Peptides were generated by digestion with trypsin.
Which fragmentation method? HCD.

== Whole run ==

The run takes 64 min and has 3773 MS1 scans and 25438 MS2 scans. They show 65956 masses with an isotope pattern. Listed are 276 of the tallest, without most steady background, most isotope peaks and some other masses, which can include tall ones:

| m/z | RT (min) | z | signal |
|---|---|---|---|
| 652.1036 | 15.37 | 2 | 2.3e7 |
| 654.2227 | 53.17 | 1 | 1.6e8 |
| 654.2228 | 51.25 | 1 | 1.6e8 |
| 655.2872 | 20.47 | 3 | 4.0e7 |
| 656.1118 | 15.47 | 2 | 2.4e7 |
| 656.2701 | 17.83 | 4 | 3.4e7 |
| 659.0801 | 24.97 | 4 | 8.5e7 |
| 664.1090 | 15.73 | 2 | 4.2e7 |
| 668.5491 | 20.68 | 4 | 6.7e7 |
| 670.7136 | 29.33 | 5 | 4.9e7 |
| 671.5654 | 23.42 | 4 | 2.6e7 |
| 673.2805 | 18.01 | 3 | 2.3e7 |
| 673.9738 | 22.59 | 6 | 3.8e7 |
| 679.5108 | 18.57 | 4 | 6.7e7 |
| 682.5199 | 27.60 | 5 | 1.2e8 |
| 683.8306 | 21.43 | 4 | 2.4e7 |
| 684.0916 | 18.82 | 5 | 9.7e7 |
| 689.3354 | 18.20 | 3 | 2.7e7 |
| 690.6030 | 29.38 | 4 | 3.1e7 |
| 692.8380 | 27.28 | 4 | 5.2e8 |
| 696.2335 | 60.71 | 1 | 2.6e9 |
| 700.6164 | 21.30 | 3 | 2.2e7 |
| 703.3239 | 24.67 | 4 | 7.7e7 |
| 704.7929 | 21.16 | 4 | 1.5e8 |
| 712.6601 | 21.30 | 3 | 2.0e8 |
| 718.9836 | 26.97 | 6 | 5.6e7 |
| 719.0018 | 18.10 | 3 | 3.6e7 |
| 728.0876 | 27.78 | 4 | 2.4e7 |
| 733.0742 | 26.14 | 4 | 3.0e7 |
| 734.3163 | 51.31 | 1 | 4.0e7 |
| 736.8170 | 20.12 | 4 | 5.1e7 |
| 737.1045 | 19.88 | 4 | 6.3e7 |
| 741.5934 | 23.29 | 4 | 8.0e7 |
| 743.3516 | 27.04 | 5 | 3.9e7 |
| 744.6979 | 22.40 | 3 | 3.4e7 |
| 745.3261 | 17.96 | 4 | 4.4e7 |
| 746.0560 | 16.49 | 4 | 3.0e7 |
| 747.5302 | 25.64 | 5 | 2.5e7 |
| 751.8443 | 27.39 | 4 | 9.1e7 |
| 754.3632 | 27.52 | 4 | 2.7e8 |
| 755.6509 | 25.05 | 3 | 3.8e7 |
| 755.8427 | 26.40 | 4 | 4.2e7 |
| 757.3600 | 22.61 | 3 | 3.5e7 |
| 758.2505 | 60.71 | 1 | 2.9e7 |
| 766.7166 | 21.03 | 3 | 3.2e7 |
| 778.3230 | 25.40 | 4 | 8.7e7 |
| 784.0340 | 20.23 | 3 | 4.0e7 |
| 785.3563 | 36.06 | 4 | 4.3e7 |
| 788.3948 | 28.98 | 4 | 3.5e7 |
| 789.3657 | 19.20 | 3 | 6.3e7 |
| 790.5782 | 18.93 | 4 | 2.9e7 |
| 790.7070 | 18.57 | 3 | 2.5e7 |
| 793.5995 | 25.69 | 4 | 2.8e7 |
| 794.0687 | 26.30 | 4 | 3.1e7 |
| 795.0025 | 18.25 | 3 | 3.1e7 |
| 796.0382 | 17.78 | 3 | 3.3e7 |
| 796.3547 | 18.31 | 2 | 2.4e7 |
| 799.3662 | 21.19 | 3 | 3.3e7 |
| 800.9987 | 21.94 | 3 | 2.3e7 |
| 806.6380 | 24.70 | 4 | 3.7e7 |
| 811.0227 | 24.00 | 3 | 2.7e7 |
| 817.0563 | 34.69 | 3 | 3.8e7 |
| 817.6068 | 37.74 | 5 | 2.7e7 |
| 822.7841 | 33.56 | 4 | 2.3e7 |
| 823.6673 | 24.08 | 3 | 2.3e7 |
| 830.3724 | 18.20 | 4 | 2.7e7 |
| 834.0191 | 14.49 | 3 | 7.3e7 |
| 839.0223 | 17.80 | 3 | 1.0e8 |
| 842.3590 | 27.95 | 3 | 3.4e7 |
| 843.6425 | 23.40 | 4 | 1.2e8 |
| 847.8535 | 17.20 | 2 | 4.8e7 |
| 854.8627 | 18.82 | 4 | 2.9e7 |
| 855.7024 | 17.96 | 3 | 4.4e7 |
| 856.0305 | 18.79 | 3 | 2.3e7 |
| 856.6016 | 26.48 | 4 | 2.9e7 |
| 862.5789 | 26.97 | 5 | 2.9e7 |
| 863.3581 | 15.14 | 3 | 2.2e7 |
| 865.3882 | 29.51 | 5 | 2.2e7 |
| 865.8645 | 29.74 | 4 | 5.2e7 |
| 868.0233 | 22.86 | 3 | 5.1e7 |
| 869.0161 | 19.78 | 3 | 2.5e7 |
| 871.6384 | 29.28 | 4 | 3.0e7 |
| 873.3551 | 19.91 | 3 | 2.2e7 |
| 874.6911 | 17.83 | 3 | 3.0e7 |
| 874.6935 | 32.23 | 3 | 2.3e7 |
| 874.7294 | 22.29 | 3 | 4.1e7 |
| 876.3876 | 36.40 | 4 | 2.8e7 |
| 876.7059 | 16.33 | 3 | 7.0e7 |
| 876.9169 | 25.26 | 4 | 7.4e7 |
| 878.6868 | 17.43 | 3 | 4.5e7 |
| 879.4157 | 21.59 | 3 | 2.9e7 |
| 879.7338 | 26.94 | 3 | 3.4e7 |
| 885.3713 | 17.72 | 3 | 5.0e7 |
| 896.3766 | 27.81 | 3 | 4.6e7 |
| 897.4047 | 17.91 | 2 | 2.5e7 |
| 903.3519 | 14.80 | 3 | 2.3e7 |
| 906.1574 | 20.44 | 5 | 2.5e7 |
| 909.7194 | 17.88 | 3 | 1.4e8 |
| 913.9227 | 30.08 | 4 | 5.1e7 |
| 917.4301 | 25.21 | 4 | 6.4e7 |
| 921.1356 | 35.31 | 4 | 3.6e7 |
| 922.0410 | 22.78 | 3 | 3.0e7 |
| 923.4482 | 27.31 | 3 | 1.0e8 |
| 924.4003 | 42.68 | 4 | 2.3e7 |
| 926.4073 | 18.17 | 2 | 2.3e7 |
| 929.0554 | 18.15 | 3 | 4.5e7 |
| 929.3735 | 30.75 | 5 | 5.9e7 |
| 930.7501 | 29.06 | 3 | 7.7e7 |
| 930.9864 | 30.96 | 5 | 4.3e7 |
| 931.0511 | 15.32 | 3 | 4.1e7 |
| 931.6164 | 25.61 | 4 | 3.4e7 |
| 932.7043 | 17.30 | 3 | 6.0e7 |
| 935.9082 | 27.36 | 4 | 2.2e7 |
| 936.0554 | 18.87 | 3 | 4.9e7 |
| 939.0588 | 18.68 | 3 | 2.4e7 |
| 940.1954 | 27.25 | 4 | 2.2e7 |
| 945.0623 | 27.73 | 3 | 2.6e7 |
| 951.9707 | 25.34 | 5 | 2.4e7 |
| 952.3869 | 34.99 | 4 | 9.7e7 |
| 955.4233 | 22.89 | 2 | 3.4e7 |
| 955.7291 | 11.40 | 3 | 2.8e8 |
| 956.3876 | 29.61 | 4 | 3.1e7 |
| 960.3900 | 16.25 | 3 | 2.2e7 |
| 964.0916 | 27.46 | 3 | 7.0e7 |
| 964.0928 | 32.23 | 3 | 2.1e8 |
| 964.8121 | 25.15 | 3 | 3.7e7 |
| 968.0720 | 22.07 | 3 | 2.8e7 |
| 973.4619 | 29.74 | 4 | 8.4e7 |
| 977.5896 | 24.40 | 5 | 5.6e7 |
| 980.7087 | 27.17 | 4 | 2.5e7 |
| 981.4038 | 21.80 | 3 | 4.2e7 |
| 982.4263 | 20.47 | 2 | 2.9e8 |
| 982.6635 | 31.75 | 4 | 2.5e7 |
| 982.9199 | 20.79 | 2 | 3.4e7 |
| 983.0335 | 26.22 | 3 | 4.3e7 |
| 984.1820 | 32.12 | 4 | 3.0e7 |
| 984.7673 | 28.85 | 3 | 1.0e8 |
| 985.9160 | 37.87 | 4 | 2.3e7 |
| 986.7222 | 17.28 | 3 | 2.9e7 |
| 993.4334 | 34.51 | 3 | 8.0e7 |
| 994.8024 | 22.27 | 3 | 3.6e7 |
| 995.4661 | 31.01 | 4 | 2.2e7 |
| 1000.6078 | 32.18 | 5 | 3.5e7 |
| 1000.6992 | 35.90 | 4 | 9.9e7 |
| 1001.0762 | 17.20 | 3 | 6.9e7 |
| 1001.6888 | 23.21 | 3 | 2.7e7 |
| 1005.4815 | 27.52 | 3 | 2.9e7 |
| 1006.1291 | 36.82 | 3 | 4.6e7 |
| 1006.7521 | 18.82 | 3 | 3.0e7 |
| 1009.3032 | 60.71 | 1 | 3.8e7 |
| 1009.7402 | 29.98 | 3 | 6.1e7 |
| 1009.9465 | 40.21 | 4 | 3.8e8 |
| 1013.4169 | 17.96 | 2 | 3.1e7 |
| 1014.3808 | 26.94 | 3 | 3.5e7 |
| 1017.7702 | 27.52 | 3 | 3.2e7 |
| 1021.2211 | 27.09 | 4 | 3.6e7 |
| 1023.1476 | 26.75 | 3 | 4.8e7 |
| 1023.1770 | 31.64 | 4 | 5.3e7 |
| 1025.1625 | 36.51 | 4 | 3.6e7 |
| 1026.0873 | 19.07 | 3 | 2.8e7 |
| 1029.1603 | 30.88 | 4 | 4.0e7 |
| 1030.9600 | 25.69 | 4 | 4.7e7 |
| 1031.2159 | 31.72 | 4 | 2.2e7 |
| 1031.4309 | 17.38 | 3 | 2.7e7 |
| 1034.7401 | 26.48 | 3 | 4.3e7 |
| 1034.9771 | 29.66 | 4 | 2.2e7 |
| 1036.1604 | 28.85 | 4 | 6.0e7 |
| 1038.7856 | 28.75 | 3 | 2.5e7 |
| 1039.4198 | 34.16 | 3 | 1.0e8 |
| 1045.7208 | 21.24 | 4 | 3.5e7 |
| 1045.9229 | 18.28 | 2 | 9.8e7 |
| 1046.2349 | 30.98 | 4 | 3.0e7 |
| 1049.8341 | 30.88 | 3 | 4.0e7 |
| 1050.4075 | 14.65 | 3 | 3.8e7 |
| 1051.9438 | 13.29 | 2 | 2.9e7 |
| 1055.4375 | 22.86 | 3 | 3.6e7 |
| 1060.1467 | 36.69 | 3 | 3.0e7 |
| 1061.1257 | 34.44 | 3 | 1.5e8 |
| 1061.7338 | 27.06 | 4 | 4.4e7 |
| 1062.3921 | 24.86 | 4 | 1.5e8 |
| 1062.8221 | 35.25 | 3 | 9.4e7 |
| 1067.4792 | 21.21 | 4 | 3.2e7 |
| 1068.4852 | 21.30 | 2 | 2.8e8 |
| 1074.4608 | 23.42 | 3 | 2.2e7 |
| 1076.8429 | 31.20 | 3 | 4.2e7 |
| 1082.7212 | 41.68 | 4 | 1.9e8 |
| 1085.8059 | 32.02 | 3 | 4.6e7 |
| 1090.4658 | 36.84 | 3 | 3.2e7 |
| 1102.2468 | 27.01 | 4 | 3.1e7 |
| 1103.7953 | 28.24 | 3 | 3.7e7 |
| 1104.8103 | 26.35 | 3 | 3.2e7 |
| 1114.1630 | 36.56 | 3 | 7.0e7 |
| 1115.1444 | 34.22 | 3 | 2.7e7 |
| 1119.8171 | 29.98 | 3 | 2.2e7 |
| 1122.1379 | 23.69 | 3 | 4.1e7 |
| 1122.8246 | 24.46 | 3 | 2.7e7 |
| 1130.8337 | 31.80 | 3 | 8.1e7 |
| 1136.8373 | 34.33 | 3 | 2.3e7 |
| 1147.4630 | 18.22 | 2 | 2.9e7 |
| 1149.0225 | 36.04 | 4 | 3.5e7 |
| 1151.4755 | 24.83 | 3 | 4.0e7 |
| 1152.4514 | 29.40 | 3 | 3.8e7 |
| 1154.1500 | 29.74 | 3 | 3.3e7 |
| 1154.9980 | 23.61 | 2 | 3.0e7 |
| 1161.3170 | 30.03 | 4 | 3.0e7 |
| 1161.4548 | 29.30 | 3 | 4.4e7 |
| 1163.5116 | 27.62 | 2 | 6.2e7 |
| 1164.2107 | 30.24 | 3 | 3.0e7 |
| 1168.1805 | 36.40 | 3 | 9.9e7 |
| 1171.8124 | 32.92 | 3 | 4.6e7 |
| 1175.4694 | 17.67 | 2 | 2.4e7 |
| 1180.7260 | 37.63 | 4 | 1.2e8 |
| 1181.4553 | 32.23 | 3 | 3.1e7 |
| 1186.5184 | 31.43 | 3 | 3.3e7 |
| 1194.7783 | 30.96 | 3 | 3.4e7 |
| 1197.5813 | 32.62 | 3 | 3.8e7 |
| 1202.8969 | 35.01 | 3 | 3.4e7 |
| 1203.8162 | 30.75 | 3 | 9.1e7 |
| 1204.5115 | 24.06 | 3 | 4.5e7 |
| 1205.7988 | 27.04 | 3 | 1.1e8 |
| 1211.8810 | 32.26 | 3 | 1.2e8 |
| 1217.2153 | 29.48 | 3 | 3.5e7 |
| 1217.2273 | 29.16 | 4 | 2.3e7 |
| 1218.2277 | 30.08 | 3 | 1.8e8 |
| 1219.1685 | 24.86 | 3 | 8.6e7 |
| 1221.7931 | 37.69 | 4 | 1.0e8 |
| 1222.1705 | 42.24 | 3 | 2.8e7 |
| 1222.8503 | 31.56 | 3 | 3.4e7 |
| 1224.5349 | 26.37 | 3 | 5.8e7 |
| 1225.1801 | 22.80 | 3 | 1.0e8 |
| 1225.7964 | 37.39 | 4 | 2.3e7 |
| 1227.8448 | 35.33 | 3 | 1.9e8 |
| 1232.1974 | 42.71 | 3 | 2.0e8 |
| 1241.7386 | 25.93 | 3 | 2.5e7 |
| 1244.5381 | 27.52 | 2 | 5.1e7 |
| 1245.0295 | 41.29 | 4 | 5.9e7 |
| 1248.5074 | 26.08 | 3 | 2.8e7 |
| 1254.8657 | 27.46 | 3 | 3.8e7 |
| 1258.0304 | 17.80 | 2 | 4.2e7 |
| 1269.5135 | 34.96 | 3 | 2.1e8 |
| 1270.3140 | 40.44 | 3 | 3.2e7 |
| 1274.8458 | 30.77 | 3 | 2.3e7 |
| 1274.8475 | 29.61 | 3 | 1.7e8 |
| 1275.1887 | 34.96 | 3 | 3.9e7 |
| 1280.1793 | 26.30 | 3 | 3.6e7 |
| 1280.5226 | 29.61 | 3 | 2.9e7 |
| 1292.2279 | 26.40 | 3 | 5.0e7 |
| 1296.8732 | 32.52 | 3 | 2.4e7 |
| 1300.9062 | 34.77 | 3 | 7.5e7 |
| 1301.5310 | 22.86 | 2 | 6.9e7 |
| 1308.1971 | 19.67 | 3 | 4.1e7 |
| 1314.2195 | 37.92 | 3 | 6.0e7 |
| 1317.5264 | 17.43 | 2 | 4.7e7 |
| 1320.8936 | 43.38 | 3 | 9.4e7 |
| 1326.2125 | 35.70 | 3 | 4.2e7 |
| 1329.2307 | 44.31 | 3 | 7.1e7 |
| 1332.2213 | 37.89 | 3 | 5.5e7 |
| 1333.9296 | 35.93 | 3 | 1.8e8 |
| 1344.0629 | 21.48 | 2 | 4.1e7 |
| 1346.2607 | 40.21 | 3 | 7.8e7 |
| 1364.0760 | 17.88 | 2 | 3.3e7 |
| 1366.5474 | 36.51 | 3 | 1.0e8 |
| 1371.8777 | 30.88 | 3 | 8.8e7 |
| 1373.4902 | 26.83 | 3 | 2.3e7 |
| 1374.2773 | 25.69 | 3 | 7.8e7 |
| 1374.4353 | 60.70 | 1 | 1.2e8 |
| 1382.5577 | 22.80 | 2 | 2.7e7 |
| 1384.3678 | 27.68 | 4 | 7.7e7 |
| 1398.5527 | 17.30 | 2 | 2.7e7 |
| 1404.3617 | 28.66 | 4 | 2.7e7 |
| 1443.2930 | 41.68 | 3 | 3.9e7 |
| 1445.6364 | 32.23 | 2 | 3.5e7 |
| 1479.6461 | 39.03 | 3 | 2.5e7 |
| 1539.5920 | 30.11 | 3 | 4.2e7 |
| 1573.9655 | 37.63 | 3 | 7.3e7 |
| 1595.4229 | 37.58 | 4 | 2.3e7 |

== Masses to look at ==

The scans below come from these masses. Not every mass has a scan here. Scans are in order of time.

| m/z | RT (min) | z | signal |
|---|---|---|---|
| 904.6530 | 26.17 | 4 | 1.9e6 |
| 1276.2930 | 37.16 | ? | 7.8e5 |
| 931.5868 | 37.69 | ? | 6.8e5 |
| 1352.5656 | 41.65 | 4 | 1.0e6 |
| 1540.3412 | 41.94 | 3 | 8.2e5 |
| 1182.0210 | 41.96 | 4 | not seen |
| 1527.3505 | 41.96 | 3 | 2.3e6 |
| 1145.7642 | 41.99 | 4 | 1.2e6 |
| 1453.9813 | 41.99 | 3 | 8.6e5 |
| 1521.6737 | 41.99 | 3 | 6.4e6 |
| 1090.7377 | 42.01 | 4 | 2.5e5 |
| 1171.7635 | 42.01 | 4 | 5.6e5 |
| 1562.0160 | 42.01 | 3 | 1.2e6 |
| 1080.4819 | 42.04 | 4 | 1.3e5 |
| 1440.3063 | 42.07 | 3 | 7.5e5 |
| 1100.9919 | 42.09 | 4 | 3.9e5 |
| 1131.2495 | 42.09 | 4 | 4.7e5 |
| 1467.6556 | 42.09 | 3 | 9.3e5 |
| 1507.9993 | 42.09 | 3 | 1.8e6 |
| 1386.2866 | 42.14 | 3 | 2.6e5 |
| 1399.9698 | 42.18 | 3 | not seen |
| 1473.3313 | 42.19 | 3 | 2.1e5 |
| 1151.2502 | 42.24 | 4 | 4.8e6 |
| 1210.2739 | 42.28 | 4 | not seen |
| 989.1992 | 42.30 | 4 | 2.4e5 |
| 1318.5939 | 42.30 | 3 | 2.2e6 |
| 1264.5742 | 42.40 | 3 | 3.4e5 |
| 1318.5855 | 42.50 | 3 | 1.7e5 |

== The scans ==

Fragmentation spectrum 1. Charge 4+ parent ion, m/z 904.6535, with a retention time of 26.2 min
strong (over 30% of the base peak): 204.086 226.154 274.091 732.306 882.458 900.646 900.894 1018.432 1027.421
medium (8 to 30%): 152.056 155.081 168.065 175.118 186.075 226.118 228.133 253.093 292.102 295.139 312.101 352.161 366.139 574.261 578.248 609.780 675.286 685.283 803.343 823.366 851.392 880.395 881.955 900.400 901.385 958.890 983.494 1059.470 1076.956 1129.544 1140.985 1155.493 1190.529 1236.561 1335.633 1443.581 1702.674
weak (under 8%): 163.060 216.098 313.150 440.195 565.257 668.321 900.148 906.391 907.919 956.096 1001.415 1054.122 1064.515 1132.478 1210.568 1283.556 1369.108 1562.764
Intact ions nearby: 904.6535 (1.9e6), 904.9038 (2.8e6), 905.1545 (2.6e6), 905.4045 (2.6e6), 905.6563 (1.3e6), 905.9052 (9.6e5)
Best match: C[Pyro-carbamidomethyl]APKPGASAGPSTAVQVHDVC[Carbamidomethyl]VC[Carbamidomethyl]QHNTAGPNC[Carbamidomethyl]ER
Probability: 0.70
Identified fragments: internal PK 226.154 | parent-NH3⁴⁺+i 900.646 | y9 1018.432 | y6 732.306 | parent-NH3⁴⁺+2i 900.894 | y17²⁺ 1027.421 | y7 803.343 | y30³⁺ 1059.470 | y10 1155.493 | parent-NH3⁴⁺ 900.400 | y1 175.118 | b10 880.395 | y15²⁺ 901.385 | b14 1236.561 | internal PG 155.081 | y5 675.286 | internal VHD 352.161 | y17³⁺ 685.283 | internal PGA 226.118 | b14-H2O²⁺ 609.780 | y16²⁺ 958.890 | internal HD 253.093 | y18²⁺ 1076.956 | b15 1335.633 | y12 1443.581 | y19²⁺ 1140.985 | b3 312.101 | y10²⁺ 578.248 | internal VQ 228.133 | y14 1702.674 | b13-H2O²⁺ 574.261 | b19²⁺ 907.919 | b17 1562.764 | b4 440.195 | y19-NH3²⁺ 1132.478 | y11 1283.556 | internal NT 216.098 | internal PGAS 313.150 | b15²⁺ 668.321 | parent-H2O⁴⁺ 900.148 | y9-NH3 1001.415

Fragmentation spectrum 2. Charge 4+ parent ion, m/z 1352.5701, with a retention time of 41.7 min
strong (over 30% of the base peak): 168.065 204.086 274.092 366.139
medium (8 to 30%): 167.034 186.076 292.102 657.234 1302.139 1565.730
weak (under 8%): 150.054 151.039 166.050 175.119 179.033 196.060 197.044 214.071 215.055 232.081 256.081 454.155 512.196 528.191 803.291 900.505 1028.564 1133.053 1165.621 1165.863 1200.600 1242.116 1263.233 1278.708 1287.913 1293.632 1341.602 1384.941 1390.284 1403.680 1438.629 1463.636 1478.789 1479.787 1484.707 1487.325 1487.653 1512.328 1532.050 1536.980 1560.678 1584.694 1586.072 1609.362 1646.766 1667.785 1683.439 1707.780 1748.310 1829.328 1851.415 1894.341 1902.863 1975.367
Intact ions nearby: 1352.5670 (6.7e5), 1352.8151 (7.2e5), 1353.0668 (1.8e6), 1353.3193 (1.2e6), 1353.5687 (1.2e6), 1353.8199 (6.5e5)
Best match: FN[Glycan:HexNAc5Hex6Fuc1NeuAc3]LTETSEAEIHQSFQHLLR
Probability: 0.90
Identified fragments: ox HexNAc 204.086 | ox HexHexNAc 366.139 | ox NeuAc-H2O 274.092 | ox HexNAc-2H2O 168.065 | ox HexHexNAcNeuAc 657.234 | ox NeuAc 292.102 | ox HexNAc-H2O 186.076 | Y1²⁺ 1302.139 | Y4²⁺ 1565.730 | Y3²⁺ 1484.707 | ox Hex2HexNAc 528.191 | Y2²⁺ 1403.680 | y9 1165.621 | ox HexHexNAcFuc 512.196 | y7 900.505 | y8 1028.564 | Y0²⁺ 1200.600 | Y5²⁺ 1646.766 | y10 1278.708 | y12+i 1479.787 | y1 175.119 | y12 1478.789

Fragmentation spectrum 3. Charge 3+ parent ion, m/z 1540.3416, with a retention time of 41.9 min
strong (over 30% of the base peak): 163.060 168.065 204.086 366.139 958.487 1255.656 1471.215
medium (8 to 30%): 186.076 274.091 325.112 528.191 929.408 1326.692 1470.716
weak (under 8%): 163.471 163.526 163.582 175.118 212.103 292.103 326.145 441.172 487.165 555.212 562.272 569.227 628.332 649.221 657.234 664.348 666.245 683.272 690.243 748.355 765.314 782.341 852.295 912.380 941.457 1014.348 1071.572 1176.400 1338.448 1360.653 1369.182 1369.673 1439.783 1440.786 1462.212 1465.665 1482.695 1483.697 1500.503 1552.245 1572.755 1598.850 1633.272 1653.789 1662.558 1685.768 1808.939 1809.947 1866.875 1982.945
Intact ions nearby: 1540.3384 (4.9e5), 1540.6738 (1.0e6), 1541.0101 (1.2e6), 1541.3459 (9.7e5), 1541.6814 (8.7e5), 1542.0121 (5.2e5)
Best match: NPNNDQVFPNGTLAPSIPIWGGSWR plus an N-glycan near 1882 Da; its composition is open
Probability: 0.90
Identified fragments: ox HexNAc 204.086 | Y1²⁺+i 1471.215 | ox HexHexNAc 366.139 | y8 958.487 | y11 1255.656 | ox HexNAc-2H2O 168.065 | Y1²⁺ 1470.716 | ox HexNAc-H2O 186.076 | b8 929.408 | y12 1326.692 | ox Hex2HexNAc 528.191 | ox NeuAc-H2O 274.091 | b7 782.341 | y5 562.272 | y6 748.355 | Y0²⁺+i 1369.673 | y11²⁺ 628.332 | ox HexHexNAcNeuAc 657.234 | b8-NH3 912.380 | y1 175.118 | ox NeuAc 292.103 | b7-NH3 765.314 | y17+i 1809.947 | internal PNND 441.172 | y13+i 1440.786 | b14+i 1483.697 | b2 212.103 | b6 683.272 | b14 1482.695 | y17 1808.939 | y13 1439.783 | b6-NH3 666.245 | b5 555.212 | Y0²⁺ 1369.182 | b14-NH3 1465.665 | internal PNNDQ 569.227 | b3 326.145 | y8-NH3 941.457 | y9 1071.572

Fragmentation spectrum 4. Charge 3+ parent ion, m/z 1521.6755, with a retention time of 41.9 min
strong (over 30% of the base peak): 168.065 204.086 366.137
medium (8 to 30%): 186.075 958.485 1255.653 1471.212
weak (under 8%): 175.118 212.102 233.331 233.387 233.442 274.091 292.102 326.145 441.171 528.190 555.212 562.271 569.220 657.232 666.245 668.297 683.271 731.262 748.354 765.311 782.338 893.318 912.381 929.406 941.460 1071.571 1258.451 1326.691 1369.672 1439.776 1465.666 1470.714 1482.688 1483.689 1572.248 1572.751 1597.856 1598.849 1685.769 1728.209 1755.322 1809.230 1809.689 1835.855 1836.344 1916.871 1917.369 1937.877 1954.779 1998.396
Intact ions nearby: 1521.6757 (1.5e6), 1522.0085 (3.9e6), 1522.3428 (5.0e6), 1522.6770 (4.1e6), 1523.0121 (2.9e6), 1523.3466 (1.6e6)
Best match: NPNNDQVFPNGTLAPSIPIWGGSWR, glycosylated (about 1826 Da of glycan, composition uncertain)
Probability: 0.90
Identified fragments: ox HexHexNAc 366.137 | ox HexNAc 204.086 | ox HexNAc-2H2O 168.065 | ox HexNAc-H2O 186.075 | y11 1255.653 | Y1²⁺+i 1471.212 | y8 958.485 | Y1²⁺ 1470.714 | y12 1326.691 | ox Hex2HexNAc 528.190 | b8 929.406 | Y2²⁺+i 1572.751 | y5 562.271 | b7 782.338 | y6 748.354 | b8-NH3 912.381 | y1 175.118 | b7-NH3 765.311 | internal PNND 441.171 | y13 1439.776 | b2 212.102 | b6 683.271 | b5 555.212 | b6-NH3 666.245 | b3 326.145 | b14+i 1483.689 | Y2²⁺ 1572.248 | b14 1482.688 | b14-NH3 1465.666 | y9 1071.571 | y8-NH3 941.460 | internal PNNDQV 668.297

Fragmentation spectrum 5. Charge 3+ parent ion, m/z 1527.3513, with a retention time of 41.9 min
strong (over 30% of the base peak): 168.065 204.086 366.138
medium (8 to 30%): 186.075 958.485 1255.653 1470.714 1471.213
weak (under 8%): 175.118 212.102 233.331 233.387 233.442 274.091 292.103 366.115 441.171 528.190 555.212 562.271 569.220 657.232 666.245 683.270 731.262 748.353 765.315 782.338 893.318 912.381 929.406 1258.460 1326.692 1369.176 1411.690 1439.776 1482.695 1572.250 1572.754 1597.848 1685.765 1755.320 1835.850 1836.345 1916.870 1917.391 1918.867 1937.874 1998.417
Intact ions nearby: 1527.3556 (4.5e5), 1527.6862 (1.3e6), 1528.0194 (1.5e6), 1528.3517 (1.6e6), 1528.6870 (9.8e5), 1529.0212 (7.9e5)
Best match: NPNNDQVFPNGTLAPSIPIWGGSWR with an N-glycan of about 1841 Da, composition not settled, taking the precursor as the M+2 isotope peak
Probability: 0.90
Identified fragments: ox HexHexNAc 366.138 | ox HexNAc 204.086 | ox HexNAc-2H2O 168.065 | ox HexNAc-H2O 186.075 | y11 1255.653 | Y1²⁺+i 1471.213 | y8 958.485 | Y1²⁺ 1470.714 | ox NeuAc-H2O 274.091 | y12 1326.692 | ox Hex2HexNAc 528.190 | b8 929.406 | Y2²⁺+i 1572.754 | ox HexHexNAcNeuAc 657.232 | b7 782.338 | y5 562.271 | y6 748.353 | ox NeuAc 292.103 | y1 175.118 | b8-NH3 912.381 | b7-NH3 765.315 | Y2²⁺ 1572.250 | Y0²⁺ 1369.176 | y13 1439.776 | internal PNND 441.171 | b14 1482.695 | b2 212.102 | b6 683.270 | y15 1597.848 | b5 555.212 | b6-NH3 666.245

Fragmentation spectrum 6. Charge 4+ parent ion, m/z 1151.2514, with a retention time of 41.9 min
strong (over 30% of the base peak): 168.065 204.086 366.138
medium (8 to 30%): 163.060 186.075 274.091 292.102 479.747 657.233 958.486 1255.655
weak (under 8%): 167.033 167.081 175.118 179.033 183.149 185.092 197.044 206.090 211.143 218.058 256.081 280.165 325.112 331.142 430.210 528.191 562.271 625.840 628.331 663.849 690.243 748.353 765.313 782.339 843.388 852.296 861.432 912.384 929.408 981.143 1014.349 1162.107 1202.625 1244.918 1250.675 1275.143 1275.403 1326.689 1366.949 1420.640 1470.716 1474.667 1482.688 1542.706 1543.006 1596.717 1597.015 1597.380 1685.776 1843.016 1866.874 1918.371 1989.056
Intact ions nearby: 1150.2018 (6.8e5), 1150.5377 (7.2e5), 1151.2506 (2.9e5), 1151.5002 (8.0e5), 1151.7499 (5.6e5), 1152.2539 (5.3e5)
Best match: not identified

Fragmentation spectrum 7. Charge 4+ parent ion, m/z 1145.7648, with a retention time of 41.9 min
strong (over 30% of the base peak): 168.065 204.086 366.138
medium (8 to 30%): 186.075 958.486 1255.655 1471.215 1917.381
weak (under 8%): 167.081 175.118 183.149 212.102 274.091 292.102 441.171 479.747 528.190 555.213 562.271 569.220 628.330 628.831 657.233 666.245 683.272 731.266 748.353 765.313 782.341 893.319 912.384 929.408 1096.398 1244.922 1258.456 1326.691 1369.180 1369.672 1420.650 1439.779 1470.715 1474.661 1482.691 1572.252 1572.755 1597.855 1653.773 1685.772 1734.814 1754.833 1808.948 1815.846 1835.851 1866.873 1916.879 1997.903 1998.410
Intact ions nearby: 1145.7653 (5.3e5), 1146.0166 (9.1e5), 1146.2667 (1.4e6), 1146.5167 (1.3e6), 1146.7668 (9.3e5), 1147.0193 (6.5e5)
Best match: NPNNDQVFPNGTLAPSIPIWGGSWR plus an N-glycan near 1841 Da; its composition is open, taking the precursor as the M+2 isotope peak
Probability: 0.90
Identified fragments: ox HexHexNAc 366.138 | ox HexNAc 204.086 | ox HexNAc-2H2O 168.065 | ox HexNAc-H2O 186.075 | y8 958.486 | y11 1255.655 | Y1²⁺+i 1471.215 | Y1²⁺ 1470.715 | ox NeuAc-H2O 274.091 | b8 929.408 | ox Hex2HexNAc 528.190 | Y2²⁺+i 1572.755 | y12 1326.691 | y6 748.353 | b7 782.341 | y5 562.271 | Y0²⁺+i 1369.672 | ox HexHexNAcNeuAc 657.233 | ox NeuAc 292.102 | b7-NH3 765.313 | y11²⁺+i 628.831 | y8²⁺ 479.747 | y11²⁺ 628.330 | Y2²⁺ 1572.252 | b8-NH3 912.384 | b14 1482.691 | y1 175.118 | y13 1439.779 | b5 555.213 | b6 683.272 | b2 212.102 | Y0²⁺ 1369.180 | y15 1597.855 | y17 1808.948 | internal PNND 441.171 | b6-NH3 666.245

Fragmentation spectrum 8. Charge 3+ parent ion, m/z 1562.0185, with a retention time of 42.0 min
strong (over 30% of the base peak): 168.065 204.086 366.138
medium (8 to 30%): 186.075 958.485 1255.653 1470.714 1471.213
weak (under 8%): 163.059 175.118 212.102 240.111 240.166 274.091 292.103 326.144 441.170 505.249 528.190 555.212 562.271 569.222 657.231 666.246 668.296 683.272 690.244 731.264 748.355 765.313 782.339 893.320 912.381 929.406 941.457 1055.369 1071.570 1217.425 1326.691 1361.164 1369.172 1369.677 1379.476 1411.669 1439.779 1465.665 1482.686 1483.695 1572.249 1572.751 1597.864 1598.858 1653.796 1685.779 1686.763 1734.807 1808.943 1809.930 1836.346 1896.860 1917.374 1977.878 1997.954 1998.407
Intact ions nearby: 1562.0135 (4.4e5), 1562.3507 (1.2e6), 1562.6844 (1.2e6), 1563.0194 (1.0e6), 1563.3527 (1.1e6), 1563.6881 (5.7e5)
Best match: NPNNDQVFPNGTLAPSIPIWGGSWR carrying about 1947 Da of N-glycan of unsettled composition
Probability: 0.90
Identified fragments: ox HexHexNAc 366.138 | ox HexNAc 204.086 | ox HexNAc-2H2O 168.065 | ox HexNAc-H2O 186.075 | Y1²⁺+i 1471.213 | y11 1255.653 | y8 958.485 | Y1²⁺ 1470.714 | ox Hex2HexNAc 528.190 | b8 929.406 | y12 1326.691 | b7 782.339 | y5 562.271 | y6 748.355 | b8-NH3 912.381 | Y0²⁺+i 1369.677 | y1 175.118 | b7-NH3 765.313 | internal PNND 441.170 | b5 555.212 | b2 212.102 | b6-NH3 666.246 | y13 1439.779 | b6 683.272 | b14+i 1483.695 | b14 1482.686 | y9 1071.570 | Y2²⁺ 1572.249 | internal PNNDQV 668.296 | y8-NH3 941.457 | y17 1808.943 | Y0²⁺ 1369.172 | b3 326.144 | b14-NH3 1465.665 | y4 505.249

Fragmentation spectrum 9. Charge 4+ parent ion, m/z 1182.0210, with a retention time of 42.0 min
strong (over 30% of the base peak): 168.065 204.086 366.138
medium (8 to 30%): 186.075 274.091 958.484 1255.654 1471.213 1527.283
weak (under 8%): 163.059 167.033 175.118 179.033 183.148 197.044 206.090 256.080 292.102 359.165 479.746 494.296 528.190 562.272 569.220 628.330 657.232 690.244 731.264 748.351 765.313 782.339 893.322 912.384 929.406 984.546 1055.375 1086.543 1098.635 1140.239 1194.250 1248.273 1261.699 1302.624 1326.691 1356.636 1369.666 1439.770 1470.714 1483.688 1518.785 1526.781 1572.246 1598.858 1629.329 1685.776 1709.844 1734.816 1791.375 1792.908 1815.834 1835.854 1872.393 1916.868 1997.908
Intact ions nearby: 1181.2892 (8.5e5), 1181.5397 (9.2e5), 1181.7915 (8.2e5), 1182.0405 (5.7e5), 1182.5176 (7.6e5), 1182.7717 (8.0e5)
Best match: NPNNDQVFPNGTLAPSIPIWGGSWR with an N-glycan of about 1988 Da, composition not settled
Probability: 0.90
Identified fragments: ox HexHexNAc 366.138 | ox HexNAc 204.086 | ox HexNAc-2H2O 168.065 | ox HexNAc-H2O 186.075 | y8 958.484 | y11 1255.654 | Y1²⁺+i 1471.213 | ox Hex2HexNAc 528.190 | Y1²⁺ 1470.714 | b8 929.406 | y12 1326.691 | y6 748.351 | y5 562.272 | y11²⁺ 628.330 | b7 782.339 | y1 175.118 | y8²⁺ 479.746 | b8-NH3 912.384 | b7-NH3 765.313 | Y2²⁺ 1572.246 | y13 1439.770

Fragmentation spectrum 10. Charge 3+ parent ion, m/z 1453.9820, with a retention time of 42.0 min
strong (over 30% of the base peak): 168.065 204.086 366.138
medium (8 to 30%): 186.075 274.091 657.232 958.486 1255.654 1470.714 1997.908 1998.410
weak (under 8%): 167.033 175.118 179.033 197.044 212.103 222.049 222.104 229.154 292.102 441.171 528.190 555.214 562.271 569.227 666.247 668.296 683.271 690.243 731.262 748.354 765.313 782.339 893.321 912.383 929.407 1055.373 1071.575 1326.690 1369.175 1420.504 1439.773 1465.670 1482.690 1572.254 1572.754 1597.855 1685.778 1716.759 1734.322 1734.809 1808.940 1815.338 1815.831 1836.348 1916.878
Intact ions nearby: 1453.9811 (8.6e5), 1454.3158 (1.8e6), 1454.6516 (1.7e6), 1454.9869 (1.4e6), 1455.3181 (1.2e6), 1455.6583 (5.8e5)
Best match: NPNNDQVFPNGTLAPSIPIWGGSWR plus an N-glycan near 1623 Da; its composition is open
Probability: 0.90
Identified fragments: ox HexHexNAc 366.138 | ox HexNAc 204.086 | ox HexNAc-2H2O 168.065 | ox HexNAc-H2O 186.075 | y11 1255.654 | y8 958.486 | Y1²⁺ 1470.714 | ox Hex2HexNAc 528.190 | Y5²⁺+i 1815.831 | b8 929.407 | y12 1326.690 | b7 782.339 | Y2²⁺+i 1572.754 | y5 562.271 | y6 748.354 | Y5²⁺ 1815.338 | y1 175.118 | b8-NH3 912.383 | b7-NH3 765.313 | y13 1439.773 | b2 212.103 | Y0²⁺ 1369.175 | b6 683.271 | internal PNNDQ 569.227 | y15 1597.855 | internal PNND 441.171 | Y2²⁺ 1572.254 | b14 1482.690 | y17 1808.940 | b14-NH3 1465.670 | b5 555.214 | y9 1071.575 | b6-NH3 666.247 | internal PNNDQV 668.296

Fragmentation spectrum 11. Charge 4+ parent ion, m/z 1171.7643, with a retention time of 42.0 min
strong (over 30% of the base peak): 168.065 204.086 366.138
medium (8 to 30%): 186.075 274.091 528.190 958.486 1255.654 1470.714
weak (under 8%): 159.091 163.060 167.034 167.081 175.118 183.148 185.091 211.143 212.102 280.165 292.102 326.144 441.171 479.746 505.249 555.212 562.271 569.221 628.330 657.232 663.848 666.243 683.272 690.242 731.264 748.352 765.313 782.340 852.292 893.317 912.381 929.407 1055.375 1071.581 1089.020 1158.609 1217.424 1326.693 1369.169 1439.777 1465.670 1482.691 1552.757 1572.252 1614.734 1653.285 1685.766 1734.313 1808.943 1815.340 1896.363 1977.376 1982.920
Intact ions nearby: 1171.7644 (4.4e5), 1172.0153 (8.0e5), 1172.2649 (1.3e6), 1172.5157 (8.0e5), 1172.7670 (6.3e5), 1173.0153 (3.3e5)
Best match: NPNNDQVFPNGTLAPSIPIWGGSWR with an N-glycan of about 1947 Da, composition not settled
Probability: 0.90
Identified fragments: ox HexNAc 204.086 | ox HexHexNAc 366.138 | ox HexNAc-2H2O 168.065 | ox HexNAc-H2O 186.075 | y8 958.486 | y11 1255.654 | Y1²⁺ 1470.714 | ox Hex2HexNAc 528.190 | b8 929.407 | y12 1326.693 | y6 748.352 | y5 562.271 | b7 782.340 | y8²⁺ 479.746 | y11²⁺ 628.330 | Y2²⁺ 1572.252 | Y3²⁺ 1653.285 | b8-NH3 912.381 | b7-NH3 765.313 | b14 1482.691 | y1 175.118 | y13 1439.777 | y17 1808.943 | Y5²⁺ 1815.340 | internal IP-CO 183.148 | Y4²⁺ 1734.313 | Y0²⁺ 1369.169 | b6 683.272 | b14-NH3 1465.670 | b2 212.102 | internal PS 185.091 | internal PNND 441.171 | internal PS-H2O 167.081 | y4 505.249 | internal IP 211.143 | immonium W 159.091 | b5 555.212 | b6-NH3 666.243 | b3 326.144 | y10 1158.609 | y12²⁺ 663.848

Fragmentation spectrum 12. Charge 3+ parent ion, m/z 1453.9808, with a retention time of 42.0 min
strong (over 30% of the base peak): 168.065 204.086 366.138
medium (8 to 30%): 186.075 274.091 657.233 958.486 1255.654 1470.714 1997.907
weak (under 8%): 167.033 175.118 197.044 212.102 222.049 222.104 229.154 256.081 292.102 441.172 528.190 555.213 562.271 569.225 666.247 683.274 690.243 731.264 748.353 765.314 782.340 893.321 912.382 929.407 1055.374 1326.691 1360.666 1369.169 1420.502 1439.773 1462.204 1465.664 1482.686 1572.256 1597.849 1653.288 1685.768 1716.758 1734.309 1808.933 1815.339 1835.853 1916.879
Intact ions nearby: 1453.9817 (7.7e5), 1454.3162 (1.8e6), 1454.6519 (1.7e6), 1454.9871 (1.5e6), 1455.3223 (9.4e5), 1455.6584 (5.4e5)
Best match: NPNNDQVFPNGTLAPSIPIWGGSWR plus an N-glycan near 1623 Da; its composition is open
Probability: 0.90
Identified fragments: ox HexHexNAc 366.138 | ox HexNAc 204.086 | ox HexNAc-2H2O 168.065 | ox HexNAc-H2O 186.075 | y11 1255.654 | y8 958.486 | Y1²⁺ 1470.714 | ox Hex2HexNAc 528.190 | y12 1326.691 | b8 929.407 | Y5²⁺ 1815.339 | Y4²⁺ 1734.309 | y5 562.271 | y6 748.353 | b7 782.340 | y1 175.118 | Y2²⁺ 1572.256 | b8-NH3 912.382 | y13 1439.773 | b7-NH3 765.314 | b5 555.213 | b14 1482.686 | y15 1597.849 | y17 1808.933 | internal PNND 441.172 | b6 683.274 | b2 212.102 | internal PNNDQ 569.225 | Y0²⁺ 1369.169 | Y3²⁺ 1653.288 | b6-NH3 666.247 | b14-NH3 1465.664

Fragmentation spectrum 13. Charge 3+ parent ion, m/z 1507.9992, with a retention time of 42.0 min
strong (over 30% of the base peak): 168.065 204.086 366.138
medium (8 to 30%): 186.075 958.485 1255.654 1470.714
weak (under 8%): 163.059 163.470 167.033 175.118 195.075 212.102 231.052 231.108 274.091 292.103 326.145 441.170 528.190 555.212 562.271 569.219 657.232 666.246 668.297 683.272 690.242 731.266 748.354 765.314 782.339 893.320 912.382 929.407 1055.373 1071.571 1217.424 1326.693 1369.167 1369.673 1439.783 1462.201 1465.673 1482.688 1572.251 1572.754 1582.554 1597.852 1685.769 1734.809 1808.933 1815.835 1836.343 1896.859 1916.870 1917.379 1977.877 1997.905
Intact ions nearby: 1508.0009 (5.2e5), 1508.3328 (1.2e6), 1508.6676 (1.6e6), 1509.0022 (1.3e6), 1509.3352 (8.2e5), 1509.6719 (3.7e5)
Best match: NPNNDQVFPNGTLAPSIPIWGGSWR plus an N-glycan near 1785 Da; its composition is open
Probability: 0.90
Identified fragments: ox HexNAc 204.086 | ox HexHexNAc 366.138 | ox HexNAc-2H2O 168.065 | ox HexNAc-H2O 186.075 | y11 1255.654 | y8 958.485 | Y1²⁺ 1470.714 | ox Hex2HexNAc 528.190 | y12 1326.693 | Y2²⁺+i 1572.754 | b8 929.407 | b7 782.339 | y5 562.271 | y6 748.354 | Y0²⁺+i 1369.673 | b8-NH3 912.382 | Y2²⁺ 1572.251 | y1 175.118 | b7-NH3 765.314 | internal PNND 441.170 | b5 555.212 | b6-NH3 666.246 | y15 1597.852 | y13 1439.783 | b6 683.272 | b2 212.102 | Y0²⁺ 1369.167 | b14 1482.688 | internal PNNDQV 668.297 | y9 1071.571 | y17 1808.933 | b14-NH3 1465.673 | b2-NH3 195.075 | b3 326.145

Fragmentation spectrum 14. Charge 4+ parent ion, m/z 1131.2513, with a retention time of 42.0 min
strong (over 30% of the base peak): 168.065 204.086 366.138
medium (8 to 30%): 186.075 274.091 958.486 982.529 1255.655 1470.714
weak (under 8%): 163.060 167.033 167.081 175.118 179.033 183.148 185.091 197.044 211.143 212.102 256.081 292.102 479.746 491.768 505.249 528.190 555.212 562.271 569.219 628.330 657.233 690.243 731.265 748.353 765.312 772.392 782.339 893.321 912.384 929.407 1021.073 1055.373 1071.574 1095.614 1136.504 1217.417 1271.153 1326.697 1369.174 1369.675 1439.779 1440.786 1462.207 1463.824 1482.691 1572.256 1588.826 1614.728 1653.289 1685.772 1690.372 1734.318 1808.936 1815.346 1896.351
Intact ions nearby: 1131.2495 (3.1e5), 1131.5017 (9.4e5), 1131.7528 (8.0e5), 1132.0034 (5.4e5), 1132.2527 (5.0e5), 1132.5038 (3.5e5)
Best match: NPNNDQVFPNGTLAPSIPIWGGSWR with an N-glycan of about 1785 Da, composition not settled
Probability: 0.90
Identified fragments: ox HexNAc 204.086 | ox HexHexNAc 366.138 | ox HexNAc-2H2O 168.065 | ox HexNAc-H2O 186.075 | y8 958.486 | y11 1255.655 | Y1²⁺ 1470.714 | b8 929.407 | ox Hex2HexNAc 528.190 | y12 1326.697 | y11²⁺ 628.330 | y6 748.353 | y5 562.271 | y8²⁺ 479.746 | b7 782.339 | Y2²⁺ 1572.256 | y1 175.118 | Y0²⁺+i 1369.675 | internal IP-CO 183.148 | b8-NH3 912.384 | Y3²⁺ 1653.289 | b7-NH3 765.312 | Y4²⁺ 1734.318 | internal IP 211.143 | internal PS-H2O 167.081 | y13+i 1440.786 | b2 212.102 | y13 1439.779 | y17 1808.936 | b14 1482.691 | internal PS 185.091 | y9 1071.574 | b5 555.212 | Y0²⁺ 1369.174 | y4 505.249

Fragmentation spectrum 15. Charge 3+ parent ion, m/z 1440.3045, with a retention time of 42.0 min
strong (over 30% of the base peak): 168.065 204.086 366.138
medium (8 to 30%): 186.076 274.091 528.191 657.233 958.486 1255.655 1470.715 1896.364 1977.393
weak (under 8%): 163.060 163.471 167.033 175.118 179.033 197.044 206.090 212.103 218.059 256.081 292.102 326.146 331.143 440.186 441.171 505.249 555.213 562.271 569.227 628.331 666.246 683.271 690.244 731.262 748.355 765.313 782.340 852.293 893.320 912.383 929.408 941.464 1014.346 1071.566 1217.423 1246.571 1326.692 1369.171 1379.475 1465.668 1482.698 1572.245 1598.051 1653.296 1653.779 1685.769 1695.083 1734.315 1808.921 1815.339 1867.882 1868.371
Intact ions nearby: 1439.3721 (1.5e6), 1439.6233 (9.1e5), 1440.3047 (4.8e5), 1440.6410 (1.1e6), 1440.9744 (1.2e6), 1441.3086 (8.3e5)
Best match: NPNNDQVFPNGTLAPSIPIWGGSWR plus an N-glycan near 1582 Da; its composition is open
Probability: 0.90
Identified fragments: ox HexNAc 204.086 | ox HexHexNAc 366.138 | ox HexNAc-2H2O 168.065 | ox HexNAc-H2O 186.076 | y11 1255.655 | y8 958.486 | Y1²⁺ 1470.715 | ox Hex2HexNAc 528.191 | y12 1326.692 | b8 929.408 | Y5²⁺ 1815.339 | b7 782.340 | y5 562.271 | y6 748.355 | Y4²⁺ 1734.315 | b8-NH3 912.383 | y1 175.118 | Y2²⁺ 1572.245 | b5 555.213 | b7-NH3 765.313 | Y0²⁺ 1369.171 | internal PNND 441.171 | b6 683.271 | b14 1482.698 | y17 1808.921 | b6-NH3 666.246 | b2 212.103 | y11²⁺ 628.331 | internal PNNDQ 569.227 | Y3²⁺ 1653.296 | b3 326.146 | y9 1071.566 | b14-NH3 1465.668 | y4 505.249 | y8-NH3 941.464 | b4 440.186

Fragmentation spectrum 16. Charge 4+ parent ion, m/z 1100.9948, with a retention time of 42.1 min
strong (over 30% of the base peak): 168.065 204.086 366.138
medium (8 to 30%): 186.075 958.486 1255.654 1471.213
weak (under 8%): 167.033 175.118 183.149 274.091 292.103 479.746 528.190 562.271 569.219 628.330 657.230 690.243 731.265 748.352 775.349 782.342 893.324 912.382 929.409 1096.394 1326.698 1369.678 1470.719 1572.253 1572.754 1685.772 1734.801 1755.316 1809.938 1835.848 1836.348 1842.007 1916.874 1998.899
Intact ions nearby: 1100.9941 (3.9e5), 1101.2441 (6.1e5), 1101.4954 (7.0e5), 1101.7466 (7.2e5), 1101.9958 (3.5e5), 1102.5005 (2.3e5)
Best match: NPNNDQVFPNGTLAPSIPIWGGSWR plus an N-glycan near 1664 Da; its composition is open
Probability: 0.90
Identified fragments: ox HexNAc 204.086 | ox HexHexNAc 366.138 | ox HexNAc-2H2O 168.065 | ox HexNAc-H2O 186.075 | y8 958.486 | y11 1255.654 | Y1²⁺+i 1471.213 | Y1²⁺ 1470.719 | b8 929.409 | Y2²⁺+i 1572.754 | ox Hex2HexNAc 528.190 | y12 1326.698 | y5 562.271 | y6 748.352 | y8²⁺ 479.746 | b7 782.342 | y11²⁺ 628.330 | b8-NH3 912.382 | Y2²⁺ 1572.253 | y1 175.118

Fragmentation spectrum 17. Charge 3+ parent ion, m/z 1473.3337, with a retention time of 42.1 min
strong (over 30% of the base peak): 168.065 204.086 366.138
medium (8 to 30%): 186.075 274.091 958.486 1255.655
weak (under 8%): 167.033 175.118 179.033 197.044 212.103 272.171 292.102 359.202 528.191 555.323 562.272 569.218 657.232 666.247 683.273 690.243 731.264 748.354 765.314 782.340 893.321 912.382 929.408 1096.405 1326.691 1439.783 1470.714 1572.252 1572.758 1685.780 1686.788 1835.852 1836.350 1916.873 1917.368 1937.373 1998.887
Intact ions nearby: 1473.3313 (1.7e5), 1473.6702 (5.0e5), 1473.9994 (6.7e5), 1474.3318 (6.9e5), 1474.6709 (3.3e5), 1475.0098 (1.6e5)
Best match: NPNNDQVFPNGTLAPSIPIWGGSWR with an N-glycan of about 1679 Da, composition not settled, taking the precursor as the M+2 isotope peak
Probability: 0.90
Identified fragments: ox HexNAc 204.086 | ox HexHexNAc 366.138 | ox HexNAc-2H2O 168.065 | ox HexNAc-H2O 186.075 | y8 958.486 | y11 1255.655 | ox NeuAc-H2O 274.091 | Y1²⁺ 1470.714 | ox HexHexNAcNeuAc 657.232 | ox NeuAc 292.102 | ox Hex2HexNAc 528.191 | Y2²⁺+i 1572.758 | y12 1326.691 | b8 929.408 | y5 562.272 | y6 748.354 | b7 782.340 | y1 175.118 | b7-NH3 765.314 | Y2²⁺ 1572.252 | b8-NH3 912.382 | b6 683.273 | y13 1439.783 | b6-NH3 666.247 | b2 212.103

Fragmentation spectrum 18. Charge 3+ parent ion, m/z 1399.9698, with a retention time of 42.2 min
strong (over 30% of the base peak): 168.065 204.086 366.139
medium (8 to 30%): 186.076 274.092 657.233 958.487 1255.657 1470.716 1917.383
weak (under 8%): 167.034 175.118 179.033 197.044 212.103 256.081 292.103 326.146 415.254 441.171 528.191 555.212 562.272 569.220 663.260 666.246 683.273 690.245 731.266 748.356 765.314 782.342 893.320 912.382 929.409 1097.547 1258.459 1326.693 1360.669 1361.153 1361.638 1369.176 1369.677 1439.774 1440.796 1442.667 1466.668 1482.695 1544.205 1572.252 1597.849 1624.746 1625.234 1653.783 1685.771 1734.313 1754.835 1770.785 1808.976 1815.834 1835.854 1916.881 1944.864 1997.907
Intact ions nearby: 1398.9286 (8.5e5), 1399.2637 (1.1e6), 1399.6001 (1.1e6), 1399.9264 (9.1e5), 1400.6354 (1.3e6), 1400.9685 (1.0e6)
Best match: NPNNDQVFPNGTLAPSIPIWGGSWR with an N-glycan of about 1461 Da, composition not settled
Probability: 0.90
Identified fragments: ox HexNAc 204.086 | ox HexHexNAc 366.139 | ox HexNAc-2H2O 168.065 | ox HexNAc-H2O 186.076 | y11 1255.657 | y8 958.487 | Y1²⁺ 1470.716 | ox Hex2HexNAc 528.191 | y12 1326.693 | b8 929.409 | y5 562.272 | Y2²⁺ 1572.252 | b7 782.342 | y6 748.356 | y1 175.118 | Y0²⁺+i 1369.677 | b8-NH3 912.382 | b7-NH3 765.314 | internal PNND 441.171 | y15 1597.849 | b14 1482.695 | b2 212.103 | b6-NH3 666.246 | y13 1439.774 | Y4²⁺ 1734.313 | b5 555.212 | b6 683.273 | b3 326.146 | Y0²⁺ 1369.176

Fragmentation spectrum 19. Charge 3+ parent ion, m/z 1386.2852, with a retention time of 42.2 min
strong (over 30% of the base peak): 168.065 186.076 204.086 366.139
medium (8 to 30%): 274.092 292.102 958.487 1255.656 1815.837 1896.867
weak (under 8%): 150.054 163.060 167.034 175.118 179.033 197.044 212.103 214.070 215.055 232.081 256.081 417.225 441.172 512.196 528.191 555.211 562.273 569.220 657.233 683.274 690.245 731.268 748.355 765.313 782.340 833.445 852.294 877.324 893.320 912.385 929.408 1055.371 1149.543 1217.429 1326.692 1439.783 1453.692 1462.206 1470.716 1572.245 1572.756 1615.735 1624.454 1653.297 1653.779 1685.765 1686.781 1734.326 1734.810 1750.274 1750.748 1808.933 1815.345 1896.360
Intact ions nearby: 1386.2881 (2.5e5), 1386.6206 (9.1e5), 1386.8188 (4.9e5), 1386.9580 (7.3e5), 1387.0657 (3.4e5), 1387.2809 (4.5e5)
Best match: NPNNDQVFPNGTLAPSIPIWGGSWR with an N-glycan of about 1419 Da, composition not settled
Probability: 0.90
Identified fragments: ox HexNAc 204.086 | ox HexHexNAc 366.139 | ox HexNAc-2H2O 168.065 | ox HexNAc-H2O 186.076 | y8 958.487 | y11 1255.656 | Y5²⁺+i 1815.837 | Y1²⁺ 1470.716 | ox Hex2HexNAc 528.191 | y12 1326.692 | b8 929.408 | Y5²⁺ 1815.345 | Y2²⁺+i 1572.756 | Y4²⁺ 1734.326 | b7 782.340 | y6 748.355 | y5 562.273 | b7-NH3 765.313 | b8-NH3 912.385 | Y2²⁺ 1572.245 | y1 175.118 | y13 1439.783 | y17 1808.933 | Y3²⁺ 1653.297 | b6 683.274 | b5 555.211 | b2 212.103 | internal PNND 441.172

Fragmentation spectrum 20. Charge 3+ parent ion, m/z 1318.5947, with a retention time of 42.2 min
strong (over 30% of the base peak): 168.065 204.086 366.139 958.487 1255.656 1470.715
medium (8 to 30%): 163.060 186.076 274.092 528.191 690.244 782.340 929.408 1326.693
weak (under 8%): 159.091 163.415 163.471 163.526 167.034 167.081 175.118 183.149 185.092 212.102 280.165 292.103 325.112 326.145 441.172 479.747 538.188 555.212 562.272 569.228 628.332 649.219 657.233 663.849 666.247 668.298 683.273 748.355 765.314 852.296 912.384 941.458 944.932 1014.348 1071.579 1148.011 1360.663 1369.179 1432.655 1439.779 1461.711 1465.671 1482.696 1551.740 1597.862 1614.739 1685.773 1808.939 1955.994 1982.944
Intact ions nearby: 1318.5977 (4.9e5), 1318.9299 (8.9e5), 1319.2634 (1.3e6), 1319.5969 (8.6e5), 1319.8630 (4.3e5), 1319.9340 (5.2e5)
Best match: NPNNDQVFPNGTLAPSIPIWGGSWR plus an N-glycan near 1216 Da; its composition is open
Probability: 0.90
Identified fragments: ox HexNAc 204.086 | y11 1255.656 | Y1²⁺ 1470.715 | ox HexHexNAc 366.139 | y8 958.487 | ox HexNAc-2H2O 168.065 | ox HexNAc-H2O 186.076 | ox Hex2HexNAc 528.191 | b8 929.408 | y12 1326.693 | b7 782.340 | y5 562.272 | y11²⁺ 628.332 | y6 748.355 | b8-NH3 912.384 | Y0²⁺ 1369.179 | b7-NH3 765.314 | y13 1439.779 | y1 175.118 | b14 1482.696 | y17 1808.939 | b6 683.273 | y12²⁺ 663.849 | b2 212.102 | b14-NH3 1465.671 | internal PNND 441.172 | internal PS-H2O 167.081 | b6-NH3 666.247 | internal PS 185.092 | internal PNNDQ 569.228 | b3 326.145 | y9 1071.579 | b5 555.212 | immonium W 159.091 | y18 1955.994 | internal PNNDQV 668.298 | y8-NH3 941.458 | b5-NH3 538.188 | y8²⁺ 479.747

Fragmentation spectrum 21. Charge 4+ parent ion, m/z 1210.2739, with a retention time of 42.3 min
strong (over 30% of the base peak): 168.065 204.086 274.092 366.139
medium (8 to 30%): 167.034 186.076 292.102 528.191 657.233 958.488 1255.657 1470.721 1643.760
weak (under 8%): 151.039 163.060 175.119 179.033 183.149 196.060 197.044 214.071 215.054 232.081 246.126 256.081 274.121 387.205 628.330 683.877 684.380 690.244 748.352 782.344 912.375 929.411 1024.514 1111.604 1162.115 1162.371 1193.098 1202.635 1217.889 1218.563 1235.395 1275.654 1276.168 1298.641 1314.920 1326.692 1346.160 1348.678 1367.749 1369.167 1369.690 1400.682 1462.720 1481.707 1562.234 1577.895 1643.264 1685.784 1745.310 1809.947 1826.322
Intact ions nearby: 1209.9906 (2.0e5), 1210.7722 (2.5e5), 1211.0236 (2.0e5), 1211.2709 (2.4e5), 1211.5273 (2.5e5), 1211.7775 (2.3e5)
Best match: NPNNDQVFPNGTLAPSIPIWGGSWR with an N-glycan of about 2101 Da, composition not settled
Probability: 0.90
Identified fragments: ox HexNAc 204.086 | ox HexHexNAc 366.139 | ox NeuAc-H2O 274.092 | ox HexNAc-2H2O 168.065 | ox HexNAc-H2O 186.076 | ox NeuAc 292.102 | ox HexHexNAcNeuAc 657.233 | y11 1255.657 | Y1²⁺ 1470.721 | y8 958.488 | ox Hex2HexNAc 528.191 | b8 929.411 | y12 1326.692 | y11²⁺ 628.330 | y6 748.352 | b7 782.344 | y1 175.119 | b8-NH3 912.375 | Y0²⁺ 1369.167

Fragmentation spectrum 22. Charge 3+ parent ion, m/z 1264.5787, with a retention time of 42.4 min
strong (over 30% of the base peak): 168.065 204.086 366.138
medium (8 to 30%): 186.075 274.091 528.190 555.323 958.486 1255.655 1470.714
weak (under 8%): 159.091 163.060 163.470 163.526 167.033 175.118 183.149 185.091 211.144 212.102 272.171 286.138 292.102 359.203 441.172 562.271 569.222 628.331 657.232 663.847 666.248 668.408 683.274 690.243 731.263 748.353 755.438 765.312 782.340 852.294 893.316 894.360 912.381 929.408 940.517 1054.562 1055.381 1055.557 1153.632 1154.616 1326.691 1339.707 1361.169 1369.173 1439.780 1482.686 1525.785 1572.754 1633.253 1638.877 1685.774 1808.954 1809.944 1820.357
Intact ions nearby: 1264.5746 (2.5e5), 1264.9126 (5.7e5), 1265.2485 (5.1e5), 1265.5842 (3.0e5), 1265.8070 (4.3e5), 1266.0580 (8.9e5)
Best match: NPNNDQVFPNGTLAPSIPIWGGSWR carrying about 1054 Da of N-glycan of unsettled composition
Probability: 0.90
Identified fragments: ox HexNAc 204.086 | ox HexHexNAc 366.138 | ox HexNAc-2H2O 168.065 | ox HexNAc-H2O 186.075 | y11 1255.655 | y8 958.486 | Y1²⁺ 1470.714 | ox Hex2HexNAc 528.190 | y12 1326.691 | b8 929.408 | b7 782.340 | y5 562.271 | y6 748.353 | y11²⁺ 628.331 | y1 175.118 | b8-NH3 912.381 | b7-NH3 765.312 | immonium W 159.091 | y17+i 1809.944 | y13 1439.780 | Y0²⁺ 1369.173 | y12²⁺ 663.847 | b14 1482.686 | b2 212.102 | internal IP-CO 183.149 | internal PNND 441.172 | b6 683.274 | b6-NH3 666.248 | internal PS 185.091 | y17 1808.954 | internal IP 211.144

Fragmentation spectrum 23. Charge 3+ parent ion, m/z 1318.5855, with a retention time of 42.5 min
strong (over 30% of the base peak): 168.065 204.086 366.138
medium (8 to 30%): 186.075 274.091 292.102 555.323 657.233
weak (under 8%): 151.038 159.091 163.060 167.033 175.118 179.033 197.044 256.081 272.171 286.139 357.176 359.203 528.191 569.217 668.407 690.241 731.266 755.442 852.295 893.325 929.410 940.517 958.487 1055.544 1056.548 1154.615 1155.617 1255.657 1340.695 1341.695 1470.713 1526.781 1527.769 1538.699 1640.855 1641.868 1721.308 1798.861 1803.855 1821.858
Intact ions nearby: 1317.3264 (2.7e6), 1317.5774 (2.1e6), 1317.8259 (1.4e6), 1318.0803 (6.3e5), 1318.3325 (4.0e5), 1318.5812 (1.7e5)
Best match: no confident match

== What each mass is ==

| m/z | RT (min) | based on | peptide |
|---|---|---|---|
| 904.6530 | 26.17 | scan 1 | C[Pyro-carbamidomethyl]APKPGASAGPSTAVQVHDVC[Carbamidomethyl]VC[Carbamidomethyl]QHNTAGPNC[Carbamidomethyl]ER (uncertain) |
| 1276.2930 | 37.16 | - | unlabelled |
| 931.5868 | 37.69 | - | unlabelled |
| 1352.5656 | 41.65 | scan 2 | FN[Glycan:HexNAc5Hex6Fuc1NeuAc3]LTETSEAEIHQSFQHLLR |
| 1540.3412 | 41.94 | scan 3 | NPNNDQVFPNGTLAPSIPIWGGSWR with an N-glycan of about 1882 Da, composition not settled |
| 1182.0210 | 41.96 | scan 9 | NPNNDQVFPNGTLAPSIPIWGGSWR carrying about 1988 Da of N-glycan of unsettled composition |
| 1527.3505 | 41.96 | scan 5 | NPNNDQVFPNGTLAPSIPIWGGSWR plus an N-glycan near 1841 Da; its composition is open, taking the precursor as the M+2 isotope peak |
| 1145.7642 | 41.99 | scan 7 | NPNNDQVFPNGTLAPSIPIWGGSWR carrying about 1841 Da of N-glycan of unsettled composition, taking the precursor as the M+2 isotope peak |
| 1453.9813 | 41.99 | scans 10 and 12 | NPNNDQVFPNGTLAPSIPIWGGSWR with an N-glycan of about 1623 Da, composition not settled |
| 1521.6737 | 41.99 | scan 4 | NPNNDQVFPNGTLAPSIPIWGGSWR, glycosylated (about 1826 Da of glycan, composition uncertain) |
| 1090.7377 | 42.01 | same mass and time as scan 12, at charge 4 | NPNNDQVFPNGTLAPSIPIWGGSWR with an N-glycan of about 1623 Da, composition not settled |
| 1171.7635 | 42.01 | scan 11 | NPNNDQVFPNGTLAPSIPIWGGSWR plus an N-glycan near 1947 Da; its composition is open |
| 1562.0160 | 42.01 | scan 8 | NPNNDQVFPNGTLAPSIPIWGGSWR carrying about 1947 Da of N-glycan of unsettled composition |
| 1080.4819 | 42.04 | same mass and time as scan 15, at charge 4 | NPNNDQVFPNGTLAPSIPIWGGSWR with an N-glycan of about 1582 Da, composition not settled |
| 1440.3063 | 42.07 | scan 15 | NPNNDQVFPNGTLAPSIPIWGGSWR plus an N-glycan near 1582 Da; its composition is open |
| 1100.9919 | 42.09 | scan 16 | NPNNDQVFPNGTLAPSIPIWGGSWR, glycosylated (about 1664 Da of glycan, composition uncertain) |
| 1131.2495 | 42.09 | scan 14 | NPNNDQVFPNGTLAPSIPIWGGSWR carrying about 1785 Da of N-glycan of unsettled composition |
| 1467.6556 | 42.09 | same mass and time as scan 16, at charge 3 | NPNNDQVFPNGTLAPSIPIWGGSWR plus an N-glycan near 1664 Da; its composition is open |
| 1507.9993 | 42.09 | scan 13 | NPNNDQVFPNGTLAPSIPIWGGSWR, glycosylated (about 1785 Da of glycan, composition uncertain) |
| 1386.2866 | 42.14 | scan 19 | NPNNDQVFPNGTLAPSIPIWGGSWR plus an N-glycan near 1419 Da; its composition is open |
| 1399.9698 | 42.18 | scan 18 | NPNNDQVFPNGTLAPSIPIWGGSWR plus an N-glycan near 1461 Da; its composition is open |
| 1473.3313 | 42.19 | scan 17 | NPNNDQVFPNGTLAPSIPIWGGSWR, glycosylated (about 1679 Da of glycan, composition uncertain), taking the precursor as the M+2 isotope peak |
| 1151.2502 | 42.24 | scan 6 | unlabelled |
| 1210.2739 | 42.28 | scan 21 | NPNNDQVFPNGTLAPSIPIWGGSWR plus an N-glycan near 2101 Da; its composition is open |
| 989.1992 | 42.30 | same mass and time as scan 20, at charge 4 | NPNNDQVFPNGTLAPSIPIWGGSWR carrying about 1216 Da of N-glycan of unsettled composition |
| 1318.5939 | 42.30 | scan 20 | NPNNDQVFPNGTLAPSIPIWGGSWR with an N-glycan of about 1216 Da, composition not settled |
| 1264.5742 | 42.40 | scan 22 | NPNNDQVFPNGTLAPSIPIWGGSWR, glycosylated (about 1054 Da of glycan, composition uncertain) |
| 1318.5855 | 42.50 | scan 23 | unlabelled |